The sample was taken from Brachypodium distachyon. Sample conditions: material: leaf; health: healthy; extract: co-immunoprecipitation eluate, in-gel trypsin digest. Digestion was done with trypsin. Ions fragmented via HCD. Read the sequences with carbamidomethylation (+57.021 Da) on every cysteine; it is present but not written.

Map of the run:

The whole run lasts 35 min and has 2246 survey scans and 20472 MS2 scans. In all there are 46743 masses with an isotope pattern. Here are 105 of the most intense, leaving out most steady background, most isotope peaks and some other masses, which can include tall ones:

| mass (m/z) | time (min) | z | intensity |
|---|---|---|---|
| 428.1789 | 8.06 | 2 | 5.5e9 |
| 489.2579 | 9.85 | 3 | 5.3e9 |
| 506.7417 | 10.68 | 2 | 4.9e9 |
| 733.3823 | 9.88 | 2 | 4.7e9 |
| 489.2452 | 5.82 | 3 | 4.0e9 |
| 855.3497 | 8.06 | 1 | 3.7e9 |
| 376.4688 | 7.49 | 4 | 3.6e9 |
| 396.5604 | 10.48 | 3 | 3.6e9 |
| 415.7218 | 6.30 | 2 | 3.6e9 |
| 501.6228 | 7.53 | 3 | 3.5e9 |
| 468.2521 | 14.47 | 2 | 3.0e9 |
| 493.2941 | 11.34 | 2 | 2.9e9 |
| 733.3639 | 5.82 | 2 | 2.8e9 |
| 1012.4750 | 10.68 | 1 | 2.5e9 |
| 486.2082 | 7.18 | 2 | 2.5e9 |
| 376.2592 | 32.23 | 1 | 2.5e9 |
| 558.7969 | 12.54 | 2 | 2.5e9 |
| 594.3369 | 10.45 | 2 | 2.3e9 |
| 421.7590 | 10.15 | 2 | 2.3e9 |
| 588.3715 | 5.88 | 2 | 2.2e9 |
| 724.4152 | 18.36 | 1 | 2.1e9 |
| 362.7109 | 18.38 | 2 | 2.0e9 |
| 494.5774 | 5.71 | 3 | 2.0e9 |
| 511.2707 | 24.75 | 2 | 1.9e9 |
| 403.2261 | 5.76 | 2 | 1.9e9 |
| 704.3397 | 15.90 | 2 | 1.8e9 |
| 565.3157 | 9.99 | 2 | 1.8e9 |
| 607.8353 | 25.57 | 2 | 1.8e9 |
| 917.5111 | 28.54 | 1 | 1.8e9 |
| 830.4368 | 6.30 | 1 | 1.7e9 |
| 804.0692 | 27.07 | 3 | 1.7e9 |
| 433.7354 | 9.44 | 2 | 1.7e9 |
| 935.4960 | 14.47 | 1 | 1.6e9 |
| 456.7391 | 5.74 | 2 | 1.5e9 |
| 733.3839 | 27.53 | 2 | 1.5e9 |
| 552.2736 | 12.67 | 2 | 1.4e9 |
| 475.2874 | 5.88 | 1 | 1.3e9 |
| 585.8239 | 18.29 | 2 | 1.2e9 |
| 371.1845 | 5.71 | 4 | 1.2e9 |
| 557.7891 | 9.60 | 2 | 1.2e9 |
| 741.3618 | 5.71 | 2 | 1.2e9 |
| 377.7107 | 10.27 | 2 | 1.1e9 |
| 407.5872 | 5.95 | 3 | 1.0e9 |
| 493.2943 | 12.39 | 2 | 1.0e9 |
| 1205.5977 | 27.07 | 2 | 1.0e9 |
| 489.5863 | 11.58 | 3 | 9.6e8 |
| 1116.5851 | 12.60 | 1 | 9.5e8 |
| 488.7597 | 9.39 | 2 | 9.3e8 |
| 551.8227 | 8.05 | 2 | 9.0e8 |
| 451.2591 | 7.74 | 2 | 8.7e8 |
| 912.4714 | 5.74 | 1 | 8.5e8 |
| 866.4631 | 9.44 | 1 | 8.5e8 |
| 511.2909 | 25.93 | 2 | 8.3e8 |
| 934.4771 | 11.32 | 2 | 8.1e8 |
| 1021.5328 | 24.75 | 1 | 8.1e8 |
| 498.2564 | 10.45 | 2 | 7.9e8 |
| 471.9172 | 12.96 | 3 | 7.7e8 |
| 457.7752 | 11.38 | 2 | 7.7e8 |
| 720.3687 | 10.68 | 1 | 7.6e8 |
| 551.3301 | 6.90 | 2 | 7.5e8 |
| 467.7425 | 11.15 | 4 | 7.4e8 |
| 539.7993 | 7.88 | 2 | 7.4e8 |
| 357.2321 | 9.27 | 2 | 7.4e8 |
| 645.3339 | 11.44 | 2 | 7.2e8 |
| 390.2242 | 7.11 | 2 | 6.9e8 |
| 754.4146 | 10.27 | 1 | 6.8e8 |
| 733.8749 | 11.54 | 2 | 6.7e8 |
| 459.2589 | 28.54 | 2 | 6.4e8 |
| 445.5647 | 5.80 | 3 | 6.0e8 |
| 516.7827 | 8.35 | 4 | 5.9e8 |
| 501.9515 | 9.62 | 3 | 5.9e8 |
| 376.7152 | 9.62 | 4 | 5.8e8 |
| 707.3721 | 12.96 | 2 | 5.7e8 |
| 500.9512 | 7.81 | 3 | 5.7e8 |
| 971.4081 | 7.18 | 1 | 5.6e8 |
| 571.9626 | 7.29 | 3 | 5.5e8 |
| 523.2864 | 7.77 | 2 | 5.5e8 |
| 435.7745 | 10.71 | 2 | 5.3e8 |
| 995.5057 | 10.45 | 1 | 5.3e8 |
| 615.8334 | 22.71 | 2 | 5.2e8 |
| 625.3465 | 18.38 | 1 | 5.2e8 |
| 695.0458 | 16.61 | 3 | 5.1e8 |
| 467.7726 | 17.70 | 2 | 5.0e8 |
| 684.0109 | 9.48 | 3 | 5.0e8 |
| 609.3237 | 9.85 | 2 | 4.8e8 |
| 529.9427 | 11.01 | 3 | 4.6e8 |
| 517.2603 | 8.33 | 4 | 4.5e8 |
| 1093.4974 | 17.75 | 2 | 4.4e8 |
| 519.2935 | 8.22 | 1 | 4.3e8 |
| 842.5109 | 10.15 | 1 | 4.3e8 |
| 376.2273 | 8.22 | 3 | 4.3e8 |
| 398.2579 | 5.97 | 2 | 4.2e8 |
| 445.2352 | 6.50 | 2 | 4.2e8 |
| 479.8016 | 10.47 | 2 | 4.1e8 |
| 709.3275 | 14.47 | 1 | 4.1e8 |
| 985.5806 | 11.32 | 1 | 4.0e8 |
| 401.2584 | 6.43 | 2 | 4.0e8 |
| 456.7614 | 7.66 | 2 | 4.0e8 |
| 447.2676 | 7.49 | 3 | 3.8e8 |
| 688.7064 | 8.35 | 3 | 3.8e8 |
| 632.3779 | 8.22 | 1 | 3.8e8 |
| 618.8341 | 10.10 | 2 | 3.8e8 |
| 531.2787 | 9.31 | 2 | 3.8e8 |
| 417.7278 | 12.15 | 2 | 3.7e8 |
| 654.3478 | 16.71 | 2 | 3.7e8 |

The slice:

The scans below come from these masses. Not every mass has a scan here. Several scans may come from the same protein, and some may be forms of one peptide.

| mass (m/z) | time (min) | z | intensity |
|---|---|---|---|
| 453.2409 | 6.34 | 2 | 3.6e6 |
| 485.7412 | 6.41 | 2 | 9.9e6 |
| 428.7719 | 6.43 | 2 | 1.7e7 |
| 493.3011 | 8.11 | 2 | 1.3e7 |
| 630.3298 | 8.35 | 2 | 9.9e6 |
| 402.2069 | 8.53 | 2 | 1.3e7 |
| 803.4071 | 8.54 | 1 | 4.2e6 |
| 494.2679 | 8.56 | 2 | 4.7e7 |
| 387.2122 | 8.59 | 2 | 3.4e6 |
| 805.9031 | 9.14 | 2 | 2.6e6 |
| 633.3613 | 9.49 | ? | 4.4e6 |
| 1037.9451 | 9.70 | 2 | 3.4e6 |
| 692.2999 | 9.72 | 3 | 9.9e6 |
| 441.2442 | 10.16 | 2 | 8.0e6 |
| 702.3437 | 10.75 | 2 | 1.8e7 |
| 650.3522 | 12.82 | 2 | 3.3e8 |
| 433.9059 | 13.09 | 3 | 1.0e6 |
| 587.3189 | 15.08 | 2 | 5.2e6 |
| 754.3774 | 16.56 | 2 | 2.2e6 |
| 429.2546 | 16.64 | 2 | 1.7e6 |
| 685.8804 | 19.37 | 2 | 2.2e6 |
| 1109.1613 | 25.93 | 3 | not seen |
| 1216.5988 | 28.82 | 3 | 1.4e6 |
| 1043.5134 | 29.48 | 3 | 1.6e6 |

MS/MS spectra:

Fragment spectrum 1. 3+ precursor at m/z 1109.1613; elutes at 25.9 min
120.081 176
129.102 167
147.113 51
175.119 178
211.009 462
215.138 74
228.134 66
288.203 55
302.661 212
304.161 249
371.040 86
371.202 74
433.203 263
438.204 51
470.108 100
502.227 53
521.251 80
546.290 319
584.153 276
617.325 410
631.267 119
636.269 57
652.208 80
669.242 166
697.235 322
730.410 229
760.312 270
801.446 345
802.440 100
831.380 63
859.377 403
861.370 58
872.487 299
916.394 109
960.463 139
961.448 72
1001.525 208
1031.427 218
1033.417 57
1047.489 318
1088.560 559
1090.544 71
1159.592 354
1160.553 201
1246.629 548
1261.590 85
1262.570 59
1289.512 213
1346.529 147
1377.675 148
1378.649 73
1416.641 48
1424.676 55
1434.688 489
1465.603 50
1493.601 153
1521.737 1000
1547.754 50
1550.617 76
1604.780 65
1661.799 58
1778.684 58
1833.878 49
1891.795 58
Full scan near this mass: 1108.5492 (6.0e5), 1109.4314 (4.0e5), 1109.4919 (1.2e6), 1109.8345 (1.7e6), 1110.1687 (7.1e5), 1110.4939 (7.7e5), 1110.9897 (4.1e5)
Peak assignments:
175.119 → y1
304.161 → y2
433.203 → y3
546.290 → y4
617.325 → y5
730.410 → y6
801.446 → y7
872.487 → y8
1001.525 → y9
1088.560 → y10
1159.592 → y11
1246.629 → y12
1377.675 → y13
1434.688 → y14
1547.754 → y15
1604.780 → y16
1661.799 → y17
502.227 → b4
631.267 → b5
760.312 → b6
859.377 → b7
916.394 → b8
1031.427 → b9
1289.512 → b11
1346.529 → b12
1493.601 → b13
1550.617 → b14
1778.684 → b18
1891.795 → b19
831.380 → a7
1465.603 → a13
228.134 → int(GGL)
120.081 → Imm-F
Proposed peptide: TRDEEEVGDEEGFGGGGGLGMSASEAALALEER, 99%

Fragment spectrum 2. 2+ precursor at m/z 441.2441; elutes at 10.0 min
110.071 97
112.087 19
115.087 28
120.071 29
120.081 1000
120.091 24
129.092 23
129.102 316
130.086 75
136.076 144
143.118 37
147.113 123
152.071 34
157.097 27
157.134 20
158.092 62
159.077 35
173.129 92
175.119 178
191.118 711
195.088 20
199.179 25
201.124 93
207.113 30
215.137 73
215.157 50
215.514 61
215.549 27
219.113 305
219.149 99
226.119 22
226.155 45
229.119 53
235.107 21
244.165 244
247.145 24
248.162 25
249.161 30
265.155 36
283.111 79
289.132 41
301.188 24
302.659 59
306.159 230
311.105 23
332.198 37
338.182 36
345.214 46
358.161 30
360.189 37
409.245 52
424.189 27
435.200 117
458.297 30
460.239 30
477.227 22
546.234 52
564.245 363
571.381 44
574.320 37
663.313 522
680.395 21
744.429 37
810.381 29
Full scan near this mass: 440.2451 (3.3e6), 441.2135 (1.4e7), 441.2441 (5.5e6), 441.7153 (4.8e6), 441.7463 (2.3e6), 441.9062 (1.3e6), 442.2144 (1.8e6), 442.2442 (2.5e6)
Peak assignments:
147.113 → y1
244.165 → y2
345.214 → y3
458.297 → y4
571.381 → y5
311.105 → b2
424.189 → b3
129.102 → y1-H2O
130.086 → y1-NH3
226.155 → y2-H2O
360.189 → b3-CH4SO
574.320 → b5-CH4SO
283.111 → a2
409.245 → precursor-CH4SO++
136.076 → Imm-Y
Proposed peptide: M(+15.99)YILTPK, 90%
Probably co-isolated: AFVEEMR (2+, m/z 441.21): y1 175.119, b2 219.113, y2 306.159, y3 435.200, y4 564.245, y5 663.313, y6 810.381

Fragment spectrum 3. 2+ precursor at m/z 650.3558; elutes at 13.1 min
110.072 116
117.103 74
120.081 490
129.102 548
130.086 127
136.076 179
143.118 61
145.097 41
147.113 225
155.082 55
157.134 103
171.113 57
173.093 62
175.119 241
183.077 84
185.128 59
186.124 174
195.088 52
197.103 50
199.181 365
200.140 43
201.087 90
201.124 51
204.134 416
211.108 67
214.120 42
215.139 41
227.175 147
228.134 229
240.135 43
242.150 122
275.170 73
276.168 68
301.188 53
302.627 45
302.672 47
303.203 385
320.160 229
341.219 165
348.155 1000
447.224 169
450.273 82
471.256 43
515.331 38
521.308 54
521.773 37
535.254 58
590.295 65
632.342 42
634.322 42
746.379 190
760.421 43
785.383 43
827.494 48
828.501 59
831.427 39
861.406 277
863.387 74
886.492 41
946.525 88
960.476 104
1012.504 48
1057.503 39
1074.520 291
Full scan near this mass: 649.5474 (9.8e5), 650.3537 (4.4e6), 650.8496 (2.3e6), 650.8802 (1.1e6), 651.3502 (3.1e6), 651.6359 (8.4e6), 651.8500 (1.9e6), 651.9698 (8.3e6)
Peak assignments:
175.119 → y1
515.331 → y4
886.492 → y7
785.383 → b7
1012.504 → b9
197.103 → b2-NH3
320.160 → b6-NH3++
Proposed peptide: GREALEEINIR, 90%

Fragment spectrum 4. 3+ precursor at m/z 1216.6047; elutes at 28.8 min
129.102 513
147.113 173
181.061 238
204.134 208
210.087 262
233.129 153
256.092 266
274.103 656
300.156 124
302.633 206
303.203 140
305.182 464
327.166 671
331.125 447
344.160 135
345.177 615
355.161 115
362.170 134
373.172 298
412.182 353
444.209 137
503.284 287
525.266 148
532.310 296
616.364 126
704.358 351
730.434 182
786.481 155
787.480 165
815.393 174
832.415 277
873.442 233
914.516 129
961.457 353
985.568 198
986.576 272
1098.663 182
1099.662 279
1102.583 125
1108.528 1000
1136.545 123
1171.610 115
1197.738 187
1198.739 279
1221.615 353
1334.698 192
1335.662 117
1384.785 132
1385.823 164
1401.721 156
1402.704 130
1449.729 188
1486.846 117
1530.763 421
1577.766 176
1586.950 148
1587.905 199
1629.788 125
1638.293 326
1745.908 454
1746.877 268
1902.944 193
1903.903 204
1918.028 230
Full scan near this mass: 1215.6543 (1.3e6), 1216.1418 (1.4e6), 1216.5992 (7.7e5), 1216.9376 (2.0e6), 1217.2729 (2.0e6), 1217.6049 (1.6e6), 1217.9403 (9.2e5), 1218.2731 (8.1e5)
Peak assignments:
147.113 → y1
204.134 → y2
305.182 → y3
532.310 → y5
704.358 → y7
832.415 → y8
961.457 → y9
1108.528 → y10
1221.615 → y11
1334.698 → y12
1449.729 → y13
1577.766 → y15
873.442 → y17++
274.103 → b3
373.172 → b4
1102.583 → b10
1902.944 → b17
129.102 → y1-H2O
815.393 → y8-NH3
1136.545 → y22-NH3++
1629.788 → y30-NH3++
256.092 → b3-H2O
355.161 → b4-H2O
1335.662 → b25-NH3++
345.177 → a4
300.156 → int(ADL)
344.160 → int(PYT-H2O)
362.170 → int(PYT)
412.182 → int(PAGAD)
525.266 → int(PAGADL)
Proposed peptide: ESGVPYTIVRPCALTEEPAGADLIFEQGDNITGK, 90%
Probably co-isolated: TNDLAGDGTTTSVVLAQGLIAEGVK (2+, m/z 1215.65): y3 303.203, b3 331.125, b4 444.209, y5 503.284, y6 616.364, y10 985.568

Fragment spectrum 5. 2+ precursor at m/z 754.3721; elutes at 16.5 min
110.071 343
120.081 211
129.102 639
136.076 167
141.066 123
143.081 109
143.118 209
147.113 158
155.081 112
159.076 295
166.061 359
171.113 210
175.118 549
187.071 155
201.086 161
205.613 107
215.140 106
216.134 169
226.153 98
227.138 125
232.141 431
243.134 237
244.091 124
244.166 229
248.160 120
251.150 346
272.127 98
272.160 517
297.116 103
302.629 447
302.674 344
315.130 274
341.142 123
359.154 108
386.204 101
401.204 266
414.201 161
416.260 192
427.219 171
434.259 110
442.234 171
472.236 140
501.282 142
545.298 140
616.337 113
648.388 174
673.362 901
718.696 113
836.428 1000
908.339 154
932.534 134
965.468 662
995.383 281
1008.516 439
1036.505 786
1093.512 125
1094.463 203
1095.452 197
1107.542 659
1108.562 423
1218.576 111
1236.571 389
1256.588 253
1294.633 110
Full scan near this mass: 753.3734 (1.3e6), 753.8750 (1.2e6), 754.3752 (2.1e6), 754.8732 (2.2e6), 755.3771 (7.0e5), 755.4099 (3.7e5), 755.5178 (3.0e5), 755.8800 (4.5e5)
Peak assignments:
175.118 → y1
416.260 → y3
545.298 → y4
616.337 → y5
673.362 → y6
836.428 → y7
965.468 → y8
1036.505 → y9
1107.542 → y10
159.076 → b2
272.160 → b3
401.204 → b4
472.236 → b5
1218.576 → y11-H2O
141.066 → b2-H2O
244.166 → a3
143.081 → int(AA)
143.118 → int(GI-CO)
171.113 → int(GI)
201.086 → int(EA)
215.140 → int(IE-CO)
243.134 → int(IE)
136.076 → Imm-Y
Proposed peptide: TGIEAAEYGAEIQR, 99%

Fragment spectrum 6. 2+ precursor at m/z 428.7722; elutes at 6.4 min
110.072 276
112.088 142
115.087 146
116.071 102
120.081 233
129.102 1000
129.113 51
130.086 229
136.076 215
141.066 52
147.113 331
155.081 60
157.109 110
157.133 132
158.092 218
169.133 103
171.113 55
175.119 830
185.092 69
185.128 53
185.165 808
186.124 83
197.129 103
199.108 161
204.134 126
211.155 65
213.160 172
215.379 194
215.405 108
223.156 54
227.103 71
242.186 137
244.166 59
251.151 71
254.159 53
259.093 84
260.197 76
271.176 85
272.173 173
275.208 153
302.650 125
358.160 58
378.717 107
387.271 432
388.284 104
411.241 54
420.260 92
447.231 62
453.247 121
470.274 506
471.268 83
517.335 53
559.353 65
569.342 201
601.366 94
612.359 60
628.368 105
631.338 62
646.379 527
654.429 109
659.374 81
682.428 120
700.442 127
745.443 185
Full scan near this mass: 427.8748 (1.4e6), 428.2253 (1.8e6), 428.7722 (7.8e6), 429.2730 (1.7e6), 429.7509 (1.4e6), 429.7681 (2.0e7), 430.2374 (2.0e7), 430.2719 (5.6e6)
Peak assignments:
175.119 → y1
387.271 → y3
601.366 → y5
700.442 → y6
470.274 → b4
569.342 → b5
682.428 → b6
157.109 → y1-H2O
158.092 → y1-NH3
271.176 → y2-NH3
453.247 → b4-NH3
129.113 → a1
654.429 → a6
420.260 → precursor-NH3++
112.088 → Imm-R-NH3
Proposed peptide: RVVDVLR, 95%

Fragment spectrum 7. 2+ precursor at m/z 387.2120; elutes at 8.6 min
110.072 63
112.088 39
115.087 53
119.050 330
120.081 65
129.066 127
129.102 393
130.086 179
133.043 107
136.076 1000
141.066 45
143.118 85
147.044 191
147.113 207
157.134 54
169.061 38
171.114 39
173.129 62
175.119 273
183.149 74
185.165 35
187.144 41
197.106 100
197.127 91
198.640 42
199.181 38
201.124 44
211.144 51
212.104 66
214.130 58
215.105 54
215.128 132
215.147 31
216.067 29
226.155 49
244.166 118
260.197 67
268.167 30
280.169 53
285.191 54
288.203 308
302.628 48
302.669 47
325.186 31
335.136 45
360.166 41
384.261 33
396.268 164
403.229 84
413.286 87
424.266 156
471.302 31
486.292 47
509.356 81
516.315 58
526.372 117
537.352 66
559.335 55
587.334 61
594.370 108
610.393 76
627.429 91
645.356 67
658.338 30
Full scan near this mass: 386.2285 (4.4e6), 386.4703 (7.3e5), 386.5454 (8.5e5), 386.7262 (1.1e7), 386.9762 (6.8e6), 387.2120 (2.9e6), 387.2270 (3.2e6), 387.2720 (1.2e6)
Peak assignments:
175.119 → y1
288.203 → y2
403.229 → y3
516.315 → y4
645.356 → y5
129.066 → b2
112.088 → Imm-R-NH3
Proposed peptide: GAEIDIR, 90%

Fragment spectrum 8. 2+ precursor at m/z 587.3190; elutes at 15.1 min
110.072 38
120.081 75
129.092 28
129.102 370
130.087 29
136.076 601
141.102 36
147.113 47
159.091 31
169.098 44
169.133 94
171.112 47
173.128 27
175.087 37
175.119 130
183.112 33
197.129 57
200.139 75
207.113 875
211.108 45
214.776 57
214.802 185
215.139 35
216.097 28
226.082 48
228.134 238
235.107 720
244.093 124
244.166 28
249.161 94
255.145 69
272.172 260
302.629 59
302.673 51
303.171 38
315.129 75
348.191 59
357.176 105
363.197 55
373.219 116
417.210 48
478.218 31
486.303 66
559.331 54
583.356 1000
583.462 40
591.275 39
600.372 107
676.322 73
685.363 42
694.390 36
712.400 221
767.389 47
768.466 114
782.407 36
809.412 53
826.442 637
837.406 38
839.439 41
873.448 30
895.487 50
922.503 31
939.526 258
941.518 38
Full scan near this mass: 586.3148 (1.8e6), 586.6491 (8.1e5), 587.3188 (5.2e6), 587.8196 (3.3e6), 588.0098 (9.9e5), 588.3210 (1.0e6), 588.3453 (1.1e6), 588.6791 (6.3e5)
Peak assignments:
175.119 → y1
272.172 → y2
373.219 → y3
486.303 → y4
583.356 → y5
712.400 → y6
826.442 → y7
939.526 → y8
235.107 → b2
348.191 → b3
591.275 → b5
255.145 → y2-NH3
694.390 → y6-H2O
809.412 → y7-NH3
922.503 → y8-NH3
207.113 → a2
197.129 → int(IT-H2O)
200.139 → int(IN-CO)
215.139 → int(IT)
216.097 → int(NE-CO)
226.082 → int(NE-H2O)
228.134 → int(IN)
244.093 → int(NE)
357.176 → int(INE)
136.076 → Imm-Y
Proposed peptide: AYINEPITPR, 99%

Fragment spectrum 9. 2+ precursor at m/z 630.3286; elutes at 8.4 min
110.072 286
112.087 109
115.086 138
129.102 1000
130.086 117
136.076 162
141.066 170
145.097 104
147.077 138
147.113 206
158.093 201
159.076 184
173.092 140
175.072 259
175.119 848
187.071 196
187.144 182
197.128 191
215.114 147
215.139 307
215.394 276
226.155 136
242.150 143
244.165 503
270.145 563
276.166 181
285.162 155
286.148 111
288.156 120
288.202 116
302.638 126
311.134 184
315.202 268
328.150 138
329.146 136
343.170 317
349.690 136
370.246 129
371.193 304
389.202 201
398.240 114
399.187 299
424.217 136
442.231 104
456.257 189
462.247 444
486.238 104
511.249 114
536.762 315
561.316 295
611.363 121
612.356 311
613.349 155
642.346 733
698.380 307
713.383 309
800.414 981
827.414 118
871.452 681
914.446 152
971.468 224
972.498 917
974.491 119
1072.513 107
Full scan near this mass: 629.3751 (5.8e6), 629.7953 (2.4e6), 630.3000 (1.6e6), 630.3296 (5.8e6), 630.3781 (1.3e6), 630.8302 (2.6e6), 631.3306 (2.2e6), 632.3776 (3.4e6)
Peak assignments:
147.113 → y1
244.165 → y2
315.202 → y3
642.346 → y6
713.383 → y7
800.414 → y8
871.452 → y9
972.498 → y10
175.072 → b2
288.156 → b3
389.202 → b4
129.102 → y1-H2O
130.086 → y1-NH3
226.155 → y2-H2O
270.145 → b3-H2O
371.193 → b4-H2O
442.231 → b5-H2O
147.077 → a2
328.150 → int(PTE)
399.187 → int(APTE)
Proposed peptide: SSITASAPTEAPK, 99%

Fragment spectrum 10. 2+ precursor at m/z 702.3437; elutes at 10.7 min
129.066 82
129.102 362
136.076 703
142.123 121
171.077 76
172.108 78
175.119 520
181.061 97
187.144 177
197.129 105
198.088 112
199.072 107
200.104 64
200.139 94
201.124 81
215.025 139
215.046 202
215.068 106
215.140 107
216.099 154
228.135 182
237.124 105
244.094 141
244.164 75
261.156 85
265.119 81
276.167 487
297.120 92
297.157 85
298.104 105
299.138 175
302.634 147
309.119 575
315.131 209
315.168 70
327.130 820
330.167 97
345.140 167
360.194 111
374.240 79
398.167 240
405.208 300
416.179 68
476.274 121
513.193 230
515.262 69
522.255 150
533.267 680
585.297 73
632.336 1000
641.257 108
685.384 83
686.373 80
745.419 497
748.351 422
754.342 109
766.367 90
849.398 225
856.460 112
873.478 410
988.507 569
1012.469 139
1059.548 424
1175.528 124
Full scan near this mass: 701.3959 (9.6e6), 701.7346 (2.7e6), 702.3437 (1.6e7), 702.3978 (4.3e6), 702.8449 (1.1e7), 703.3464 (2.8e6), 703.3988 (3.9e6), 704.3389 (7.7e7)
Peak assignments:
175.119 → y1
276.167 → y2
405.208 → y3
533.267 → y4
632.336 → y5
745.419 → y6
873.478 → y7
988.507 → y8
1059.548 → y9
345.140 → b3
416.179 → b4
515.262 → y4-H2O
856.460 → y7-NH3
585.297 → y10-H2O++
199.072 → b2-H2O
327.130 → b3-H2O
398.167 → b4-H2O
513.193 → b5-H2O
641.257 → b6-H2O
754.342 → b7-H2O
172.108 → int(QA-CO)
198.088 → int(SQ-H2O)
200.104 → int(QA)
200.139 → int(VQ-CO)
216.099 → int(SQ)
228.135 → int(VQ)
244.094 → int(DQ)
315.131 → int(QAD)
Proposed peptide: ESQADQIVQETR, 99%

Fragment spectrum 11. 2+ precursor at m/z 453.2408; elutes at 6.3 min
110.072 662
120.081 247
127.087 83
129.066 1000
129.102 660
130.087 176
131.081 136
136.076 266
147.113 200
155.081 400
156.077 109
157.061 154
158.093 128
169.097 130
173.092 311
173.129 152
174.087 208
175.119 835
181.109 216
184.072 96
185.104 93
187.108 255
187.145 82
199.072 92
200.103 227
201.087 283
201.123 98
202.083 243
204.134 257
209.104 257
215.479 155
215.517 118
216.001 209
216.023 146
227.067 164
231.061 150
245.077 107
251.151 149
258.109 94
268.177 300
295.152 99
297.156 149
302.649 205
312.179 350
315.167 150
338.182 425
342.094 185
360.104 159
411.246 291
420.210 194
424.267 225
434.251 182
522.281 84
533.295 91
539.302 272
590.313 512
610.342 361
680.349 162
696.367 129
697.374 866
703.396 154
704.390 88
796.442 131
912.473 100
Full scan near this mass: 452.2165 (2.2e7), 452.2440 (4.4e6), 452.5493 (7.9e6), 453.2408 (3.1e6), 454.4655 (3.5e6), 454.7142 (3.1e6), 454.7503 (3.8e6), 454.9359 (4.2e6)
Peak assignments:
147.113 → y1
204.134 → y2
420.210 → y4
533.295 → y5
590.313 → y6
703.396 → y7
202.083 → b2
315.167 → b3
129.102 → y1-H2O
130.087 → y1-NH3
187.108 → y2-NH3
184.072 → b2-H2O
297.156 → b3-H2O
174.087 → a2
Proposed peptide: NSIGLSEGK with an M+1 precursor, 99%

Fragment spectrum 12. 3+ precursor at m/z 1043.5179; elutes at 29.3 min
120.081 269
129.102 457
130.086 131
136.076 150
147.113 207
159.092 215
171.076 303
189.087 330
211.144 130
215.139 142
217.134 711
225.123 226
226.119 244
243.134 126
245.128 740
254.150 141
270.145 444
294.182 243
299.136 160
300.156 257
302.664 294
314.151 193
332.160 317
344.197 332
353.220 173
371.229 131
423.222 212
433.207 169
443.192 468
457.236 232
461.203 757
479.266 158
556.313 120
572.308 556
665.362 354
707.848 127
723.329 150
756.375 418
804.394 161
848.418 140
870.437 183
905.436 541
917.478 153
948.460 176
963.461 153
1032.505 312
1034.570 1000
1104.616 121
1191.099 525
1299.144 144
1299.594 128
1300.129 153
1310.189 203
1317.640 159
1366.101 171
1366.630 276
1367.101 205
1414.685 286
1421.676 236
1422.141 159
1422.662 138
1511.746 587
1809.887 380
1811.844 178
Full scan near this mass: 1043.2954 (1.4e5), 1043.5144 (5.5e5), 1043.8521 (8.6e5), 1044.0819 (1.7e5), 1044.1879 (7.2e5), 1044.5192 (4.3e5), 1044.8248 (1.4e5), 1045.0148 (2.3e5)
Peak assignments:
147.113 → y1
294.182 → y2
556.313 → y4
848.418 → y6
963.461 → y7
1317.640 → y10
1414.685 → y11
707.848 → y11++
1511.746 → y12
756.375 → y12++
1809.887 → y15
905.436 → y15++
1191.099 → y20++
1299.144 → y22++
189.087 → b2
129.102 → y1-H2O
130.086 → y1-NH3
804.394 → y13-H2O++
171.076 → b2-H2O
270.145 → b3-H2O
299.136 → int(PSN)
314.151 → int(PFS-H2O)
332.160 → int(PFS)
344.197 → int(VPF)
461.203 → int(PFSE)
572.308 → int(PFVID)
120.081 → Imm-F
136.076 → Imm-Y
Proposed peptide: STVPFSEPFVIDPSNPPPEKDYEVYFK, 99%

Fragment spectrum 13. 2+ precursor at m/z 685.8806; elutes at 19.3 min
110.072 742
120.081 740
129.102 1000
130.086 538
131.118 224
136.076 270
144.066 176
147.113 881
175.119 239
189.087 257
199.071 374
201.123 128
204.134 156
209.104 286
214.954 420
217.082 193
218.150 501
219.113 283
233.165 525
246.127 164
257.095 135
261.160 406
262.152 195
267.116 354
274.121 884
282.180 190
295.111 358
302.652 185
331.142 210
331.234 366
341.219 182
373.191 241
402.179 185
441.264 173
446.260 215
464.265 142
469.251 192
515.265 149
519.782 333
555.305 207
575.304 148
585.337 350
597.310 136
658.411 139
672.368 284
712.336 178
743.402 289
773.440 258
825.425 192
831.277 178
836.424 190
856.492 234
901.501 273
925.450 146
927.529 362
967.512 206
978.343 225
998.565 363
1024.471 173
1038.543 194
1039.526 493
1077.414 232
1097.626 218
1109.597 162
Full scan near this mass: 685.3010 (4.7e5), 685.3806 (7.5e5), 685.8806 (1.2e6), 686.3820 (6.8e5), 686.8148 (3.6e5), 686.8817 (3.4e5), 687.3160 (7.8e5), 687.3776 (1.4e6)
Peak assignments:
147.113 → y1
204.134 → y2
585.337 → y6
672.368 → y7
743.402 → y8
856.492 → y9
927.529 → y10
464.265 → y10++
998.565 → y11
1097.626 → y12
274.121 → b2
373.191 → b3
515.265 → b5
129.102 → y1-H2O
130.086 → y1-NH3
246.127 → a2
331.142 → int(CVA)
402.179 → int(CVAA)
Proposed peptide: ICVAALASPNAVGK, 99%
Probably co-isolated: LFAHQDIVDLAK (2+, m/z 685.38): y2 218.150, b2 261.160, y3 331.234, y4 446.260, y6 658.411, y7 773.440, b7 825.425, y8 901.501, b9 1039.526, y10 1109.597

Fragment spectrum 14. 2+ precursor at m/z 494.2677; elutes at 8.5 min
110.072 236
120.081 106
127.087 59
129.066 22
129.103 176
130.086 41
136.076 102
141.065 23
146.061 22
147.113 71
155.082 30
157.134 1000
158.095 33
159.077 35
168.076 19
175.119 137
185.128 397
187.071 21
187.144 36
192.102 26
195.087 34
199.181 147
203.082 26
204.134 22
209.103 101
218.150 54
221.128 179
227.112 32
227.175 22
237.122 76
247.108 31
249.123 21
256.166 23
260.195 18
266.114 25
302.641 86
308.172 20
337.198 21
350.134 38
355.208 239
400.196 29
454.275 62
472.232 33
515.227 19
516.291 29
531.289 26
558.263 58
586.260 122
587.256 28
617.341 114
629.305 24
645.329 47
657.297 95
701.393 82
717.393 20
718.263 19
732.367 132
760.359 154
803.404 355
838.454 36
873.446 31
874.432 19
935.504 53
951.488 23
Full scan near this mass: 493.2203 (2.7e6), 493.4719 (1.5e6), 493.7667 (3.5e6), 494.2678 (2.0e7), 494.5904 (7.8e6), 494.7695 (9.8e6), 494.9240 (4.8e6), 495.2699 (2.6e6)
Peak assignments:
147.113 → y1
218.150 → y2
355.208 → y3
454.275 → y4
617.341 → y5
732.367 → y6
803.404 → y7
185.128 → b2
256.166 → b3
129.103 → y1-H2O
130.086 → y1-NH3
337.198 → y3-H2O
157.134 → a2
159.077 → int(AD-CO)
187.071 → int(AD)
209.103 → int(HA)
308.172 → int(VHA)
350.134 → int(ADY)
400.196 → int(YVH)
515.227 → int(DYVH)
110.072 → Imm-H
136.076 → Imm-Y
Proposed peptide: ALADYVHAK, 99%

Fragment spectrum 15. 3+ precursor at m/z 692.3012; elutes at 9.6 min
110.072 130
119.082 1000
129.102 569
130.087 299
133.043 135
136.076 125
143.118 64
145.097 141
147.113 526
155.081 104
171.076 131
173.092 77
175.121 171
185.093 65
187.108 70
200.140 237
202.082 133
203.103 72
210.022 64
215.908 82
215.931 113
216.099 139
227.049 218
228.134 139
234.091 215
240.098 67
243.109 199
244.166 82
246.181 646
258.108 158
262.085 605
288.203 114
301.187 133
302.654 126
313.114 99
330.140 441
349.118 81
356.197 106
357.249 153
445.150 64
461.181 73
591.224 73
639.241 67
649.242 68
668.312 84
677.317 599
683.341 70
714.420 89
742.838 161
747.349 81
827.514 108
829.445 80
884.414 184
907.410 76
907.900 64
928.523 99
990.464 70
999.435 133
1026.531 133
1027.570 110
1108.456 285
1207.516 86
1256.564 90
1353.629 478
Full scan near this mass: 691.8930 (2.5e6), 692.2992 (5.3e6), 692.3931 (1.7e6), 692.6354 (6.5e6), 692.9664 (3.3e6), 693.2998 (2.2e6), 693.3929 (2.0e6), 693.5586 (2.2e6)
Peak assignments:
147.113 → y1
246.181 → y2
747.349 → y6
884.414 → y7
999.435 → y8
1256.564 → y11
1353.629 → y12
677.317 → y12++
742.838 → y13++
907.410 → y16++
262.085 → b2
349.118 → b3
591.224 → b5
129.102 → y1-H2O
130.087 → y1-NH3
668.312 → y12-H2O++
445.150 → b4-H2O
234.091 → a2
330.140 → int(SNQ)
461.181 → int(SNQM)
110.072 → Imm-H
133.043 → Imm-C(cam)
Proposed peptide: TCSNQMPGSLDHEEQDVK, 99%

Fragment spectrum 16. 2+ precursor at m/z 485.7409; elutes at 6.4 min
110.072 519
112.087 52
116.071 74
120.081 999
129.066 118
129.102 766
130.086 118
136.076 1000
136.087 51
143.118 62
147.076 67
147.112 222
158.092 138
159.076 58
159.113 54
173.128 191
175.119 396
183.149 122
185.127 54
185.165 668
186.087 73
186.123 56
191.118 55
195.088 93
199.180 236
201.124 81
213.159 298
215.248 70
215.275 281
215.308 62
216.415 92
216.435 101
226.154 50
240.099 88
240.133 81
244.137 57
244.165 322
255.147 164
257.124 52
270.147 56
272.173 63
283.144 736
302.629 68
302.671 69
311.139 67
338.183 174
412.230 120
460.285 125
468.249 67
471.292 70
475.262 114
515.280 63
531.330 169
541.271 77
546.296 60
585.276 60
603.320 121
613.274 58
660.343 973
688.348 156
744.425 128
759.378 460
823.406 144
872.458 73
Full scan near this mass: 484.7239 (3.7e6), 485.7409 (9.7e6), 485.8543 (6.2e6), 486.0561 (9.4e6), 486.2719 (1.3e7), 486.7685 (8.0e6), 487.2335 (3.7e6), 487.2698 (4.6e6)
Peak assignments:
175.119 → y1
475.262 → y5
546.296 → y6
603.320 → y7
660.343 → y8
823.406 → y9
311.139 → b2
158.092 → y1-NH3
244.137 → y2-H2O
283.144 → a2
186.087 → int(GGA)
257.124 → int(GGAA)
112.087 → Imm-R-NH3
120.081 → Imm-F
136.076 → Imm-Y
Proposed peptide: FYGGAAAASR, 85%; else FYNENKR, 10%
The fragments do not clearly separate these candidates.

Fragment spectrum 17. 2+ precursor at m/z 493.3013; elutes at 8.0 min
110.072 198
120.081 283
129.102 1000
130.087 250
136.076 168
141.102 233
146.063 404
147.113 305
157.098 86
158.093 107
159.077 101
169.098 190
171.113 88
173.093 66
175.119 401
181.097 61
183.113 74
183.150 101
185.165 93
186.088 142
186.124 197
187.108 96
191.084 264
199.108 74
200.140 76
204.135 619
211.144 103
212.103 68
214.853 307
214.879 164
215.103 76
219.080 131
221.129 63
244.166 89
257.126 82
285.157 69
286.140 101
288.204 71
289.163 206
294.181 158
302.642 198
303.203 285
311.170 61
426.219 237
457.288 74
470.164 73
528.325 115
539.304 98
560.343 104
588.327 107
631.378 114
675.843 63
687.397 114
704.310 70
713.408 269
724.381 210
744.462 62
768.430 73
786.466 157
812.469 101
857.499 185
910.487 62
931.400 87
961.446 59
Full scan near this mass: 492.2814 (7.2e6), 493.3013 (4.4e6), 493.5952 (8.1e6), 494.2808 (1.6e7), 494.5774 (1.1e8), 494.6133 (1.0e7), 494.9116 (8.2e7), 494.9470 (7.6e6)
Peak assignments:
175.119 → y1
289.163 → y2
588.327 → y4
687.397 → y5
786.466 → y6
857.499 → y7
200.140 → b2
158.093 → y1-NH3
183.113 → b2-NH3
Proposed peptide: KAVVLWNR, 90%

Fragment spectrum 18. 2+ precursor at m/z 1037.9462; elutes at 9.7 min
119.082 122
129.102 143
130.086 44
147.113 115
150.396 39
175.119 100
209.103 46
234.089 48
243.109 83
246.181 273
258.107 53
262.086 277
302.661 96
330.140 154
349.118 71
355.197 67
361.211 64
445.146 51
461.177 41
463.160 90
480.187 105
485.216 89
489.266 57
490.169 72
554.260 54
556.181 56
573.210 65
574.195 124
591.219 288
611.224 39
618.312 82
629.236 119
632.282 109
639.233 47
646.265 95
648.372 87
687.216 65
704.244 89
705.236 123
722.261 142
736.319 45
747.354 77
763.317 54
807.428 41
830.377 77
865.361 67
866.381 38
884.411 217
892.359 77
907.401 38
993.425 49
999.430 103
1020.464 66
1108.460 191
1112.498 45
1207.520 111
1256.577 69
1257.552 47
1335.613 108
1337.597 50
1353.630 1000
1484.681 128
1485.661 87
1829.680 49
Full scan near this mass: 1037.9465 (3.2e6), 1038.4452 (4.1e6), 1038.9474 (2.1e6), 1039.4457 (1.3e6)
The same neutral mass as scan 15, in a different charge state and at about the same time. Recurring here: that scan's y1, y2, y6, y7, y8, y11, y12 and y16++.
Peak assignments:
147.113 → y1
246.181 → y2
361.211 → y3
489.266 → y4
618.312 → y5
747.354 → y6
884.411 → y7
999.430 → y8
1256.577 → y11
1353.630 → y12
1484.681 → y13
907.401 → y16++
262.086 → b2
349.118 → b3
463.160 → b4
591.219 → b5
722.261 → b6
129.102 → y1-H2O
130.086 → y1-NH3
1335.613 → y12-H2O
445.146 → b4-H2O
573.210 → b5-H2O
574.195 → b5-NH3
704.244 → b6-H2O
705.236 → b6-NH3
234.089 → a2
243.109 → int(NQ)
258.107 → int(EQ)
330.140 → int(SNQ)
355.197 → int(PGSL)
490.169 → int(CSNQ)
Proposed peptide: TCSNQMPGSLDHEEQDVK, 99%

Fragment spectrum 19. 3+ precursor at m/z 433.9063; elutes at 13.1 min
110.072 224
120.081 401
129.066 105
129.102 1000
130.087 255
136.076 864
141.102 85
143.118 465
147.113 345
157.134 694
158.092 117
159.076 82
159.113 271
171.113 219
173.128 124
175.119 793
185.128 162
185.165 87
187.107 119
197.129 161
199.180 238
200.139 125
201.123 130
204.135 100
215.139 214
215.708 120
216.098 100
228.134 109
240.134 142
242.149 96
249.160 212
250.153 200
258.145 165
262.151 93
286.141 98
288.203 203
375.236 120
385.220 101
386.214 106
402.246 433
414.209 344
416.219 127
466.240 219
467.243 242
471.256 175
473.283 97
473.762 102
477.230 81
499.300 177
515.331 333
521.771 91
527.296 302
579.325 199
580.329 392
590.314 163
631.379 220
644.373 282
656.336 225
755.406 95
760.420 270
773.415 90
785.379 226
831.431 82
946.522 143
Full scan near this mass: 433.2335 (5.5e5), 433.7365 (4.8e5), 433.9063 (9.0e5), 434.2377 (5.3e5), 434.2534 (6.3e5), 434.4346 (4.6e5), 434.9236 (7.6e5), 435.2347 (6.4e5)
The same neutral mass as scan 3, at another charge and at about the same time. Shared peaks include that scan's b7, y1 and y4.
Peak assignments:
175.119 → y1
288.203 → y2
402.246 → y3
515.331 → y4
644.373 → y5
773.415 → y6
414.209 → b4
527.296 → b5
656.336 → b6
785.379 → b7
158.092 → y1-NH3
385.220 → y3-NH3
755.406 → y6-H2O
386.214 → a4
499.300 → a5
Proposed peptide: GREALEEINIR, 99%

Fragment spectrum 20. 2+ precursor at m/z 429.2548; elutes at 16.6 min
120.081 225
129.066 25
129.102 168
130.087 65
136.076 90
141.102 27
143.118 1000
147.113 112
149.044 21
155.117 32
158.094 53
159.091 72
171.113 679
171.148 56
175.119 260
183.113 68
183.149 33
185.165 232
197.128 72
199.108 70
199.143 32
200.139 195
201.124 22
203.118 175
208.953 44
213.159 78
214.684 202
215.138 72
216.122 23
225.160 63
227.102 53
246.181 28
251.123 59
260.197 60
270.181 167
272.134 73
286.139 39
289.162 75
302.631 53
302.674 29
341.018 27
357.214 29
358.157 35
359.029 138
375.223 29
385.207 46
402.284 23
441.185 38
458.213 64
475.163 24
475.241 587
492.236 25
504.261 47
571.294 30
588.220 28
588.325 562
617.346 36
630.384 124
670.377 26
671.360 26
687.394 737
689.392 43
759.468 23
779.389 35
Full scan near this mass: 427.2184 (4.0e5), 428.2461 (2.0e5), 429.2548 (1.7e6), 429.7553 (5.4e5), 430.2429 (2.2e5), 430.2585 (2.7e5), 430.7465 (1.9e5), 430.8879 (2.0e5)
Against scan 17, the neutral mass is about 128.09 Da lighter. The peaks in common include scan 17's y1, y2, y4 and y5.
Peak assignments:
175.119 → y1
289.162 → y2
475.241 → y3
588.325 → y4
687.394 → y5
171.113 → b2
270.181 → b3
158.094 → y1-NH3
272.134 → y2-NH3
458.213 → y3-NH3
571.294 → y4-NH3
143.118 → a2
171.148 → int(VV-CO)
185.165 → int(VL-CO)
199.143 → int(VV)
213.159 → int(VL)
159.091 → Imm-W
Proposed peptide: AVVLWNR, 98%

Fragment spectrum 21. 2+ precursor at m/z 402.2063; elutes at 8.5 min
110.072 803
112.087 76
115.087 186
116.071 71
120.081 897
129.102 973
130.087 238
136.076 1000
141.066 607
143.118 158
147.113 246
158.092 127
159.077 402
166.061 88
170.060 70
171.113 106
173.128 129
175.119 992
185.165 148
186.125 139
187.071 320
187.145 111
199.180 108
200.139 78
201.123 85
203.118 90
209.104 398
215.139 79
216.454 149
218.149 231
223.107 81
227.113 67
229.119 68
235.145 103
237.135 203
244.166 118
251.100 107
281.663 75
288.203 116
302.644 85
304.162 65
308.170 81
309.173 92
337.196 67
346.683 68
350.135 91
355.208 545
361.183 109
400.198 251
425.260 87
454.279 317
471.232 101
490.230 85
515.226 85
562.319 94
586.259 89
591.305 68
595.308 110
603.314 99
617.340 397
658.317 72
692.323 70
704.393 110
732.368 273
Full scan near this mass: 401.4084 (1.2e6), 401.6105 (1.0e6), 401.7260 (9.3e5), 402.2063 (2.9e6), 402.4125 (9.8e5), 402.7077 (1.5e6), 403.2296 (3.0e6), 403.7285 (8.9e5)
Against scan 14, the neutral mass is about 184.12 Da lighter. Recurring here: that scan's y1, y2, y3, y4, y5 and y6.
Peak assignments:
147.113 → y1
218.149 → y2
355.208 → y3
454.279 → y4
617.340 → y5
309.173 → y5++
732.368 → y6
187.071 → b2
350.135 → b3
586.259 → b5
129.102 → y1-H2O
130.087 → y1-NH3
200.139 → y2-H2O
201.123 → y2-NH3
337.196 → y3-H2O
159.077 → a2
308.170 → int(VHA)
400.198 → int(YVH)
471.232 → int(YVHA)
515.226 → int(DYVH)
110.072 → Imm-H
136.076 → Imm-Y
Proposed peptide: ADYVHAK, 99%

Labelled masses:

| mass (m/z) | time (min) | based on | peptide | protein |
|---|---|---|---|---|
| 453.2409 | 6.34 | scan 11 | NSIGLSEGK with an M+1 precursor | NAD(P)-binding domain-containing protein (I1HZ33) |
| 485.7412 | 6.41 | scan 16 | FYGGAAAASR | 30S ribosomal protein S6 alpha, chloroplastic (I1GKZ6) |
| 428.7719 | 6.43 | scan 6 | RVVDVLR | NAD(P)-binding domain-containing protein (I1HZ33) |
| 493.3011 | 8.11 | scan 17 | KAVVLWNR | Alpha-galactosidase (I1I514) |
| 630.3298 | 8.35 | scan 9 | SSITASAPTEAPK | NAD(P)-binding domain-containing protein (I1HZ33) |
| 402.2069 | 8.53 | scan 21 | ADYVHAK | Alpha-galactosidase (I1I514) |
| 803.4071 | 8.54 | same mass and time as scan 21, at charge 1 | ADYVHAK | Alpha-galactosidase (I1I514) |
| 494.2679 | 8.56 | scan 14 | ALADYVHAK | Alpha-galactosidase (I1I514) |
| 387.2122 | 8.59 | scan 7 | GAEIDIR | phosphoribosylformylglycinamidine synthase (A0A0Q3JFG1) |
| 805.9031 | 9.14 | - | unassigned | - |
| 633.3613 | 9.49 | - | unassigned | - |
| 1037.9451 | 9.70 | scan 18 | TCSNQMPGSLDHEEQDVK | Alpha-galactosidase (I1I514) |
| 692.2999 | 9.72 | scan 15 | TCSNQMPGSLDHEEQDVK | Alpha-galactosidase (I1I514) |
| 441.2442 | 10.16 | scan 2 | M(+15.99)YILTPK | Alpha-galactosidase (I1I514) |
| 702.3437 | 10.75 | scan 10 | ESQADQIVQETR | Glutamyl-tRNA(Gln) amidotransferase subunit B, chloroplastic/mitochondrial (I1ILA4) |
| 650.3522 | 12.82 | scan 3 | GREALEEINIR | phosphoribosylformylglycinamidine synthase (A0A0Q3JFG1) |
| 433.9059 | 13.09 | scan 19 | GREALEEINIR | phosphoribosylformylglycinamidine synthase (A0A0Q3JFG1) |
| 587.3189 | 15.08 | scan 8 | AYINEPITPR | NAD(P)-binding domain-containing protein (I1HZ33) |
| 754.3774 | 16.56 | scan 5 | TGIEAAEYGAEIQR | Glutamyl-tRNA(Gln) amidotransferase subunit B, chloroplastic/mitochondrial (I1ILA4) |
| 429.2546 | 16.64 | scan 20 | AVVLWNR | Alpha-galactosidase (I1I514) |
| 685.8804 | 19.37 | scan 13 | ICVAALASPNAVGK | NAD(P)-binding domain-containing protein (I1HZ33) |
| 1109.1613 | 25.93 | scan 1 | TRDEEEVGDEEGFGGGGGLGMSASEAALALEER | 30S ribosomal protein S6 alpha, chloroplastic (I1GKZ6) |
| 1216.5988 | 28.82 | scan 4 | ESGVPYTIVRPCALTEEPAGADLIFEQGDNITGK | NAD(P)-binding domain-containing protein (I1HZ33) |
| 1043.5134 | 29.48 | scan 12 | STVPFSEPFVIDPSNPPPEKDYEVYFK | NAD(P)-binding domain-containing protein (I1HZ33) |

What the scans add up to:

- Scans 1 and 16: 2 peptides of 30S ribosomal protein S6 alpha, chloroplastic (LOC100828463, I1GKZ6). These scans cover residues 51-93 of its 210 residues.
- Scans 2, 14, 15, 17, 18, 20 and 21: 6 peptides of Alpha-galactosidase (LOC100831756, I1I514). These scans cover residues 127-135, 149-166, 348-355 and 405-411 of its 411 residues.
- Scans 3, 7 and 19: 2 peptides of phosphoribosylformylglycinamidine synthase (LOC100822243, A0A0Q3JFG1). These scans cover residues 277-287 and 631-637 of its 1421 residues.
- Scans 4, 6, 8, 9, 11, 12 and 13: 7 peptides of NAD(P)-binding domain-containing protein (LOC100826457, I1HZ33). These scans cover residues 102-114, 134-140, 242-250, 430-439, 487-520, 529-542 and 548-574 of its 593 residues.
- Scans 5 and 10: 2 peptides of Glutamyl-tRNA(Gln) amidotransferase subunit B, chloroplastic/mitochondrial (LOC100835563, I1ILA4). These scans cover residues 229-242 and 307-318 of its 547 residues.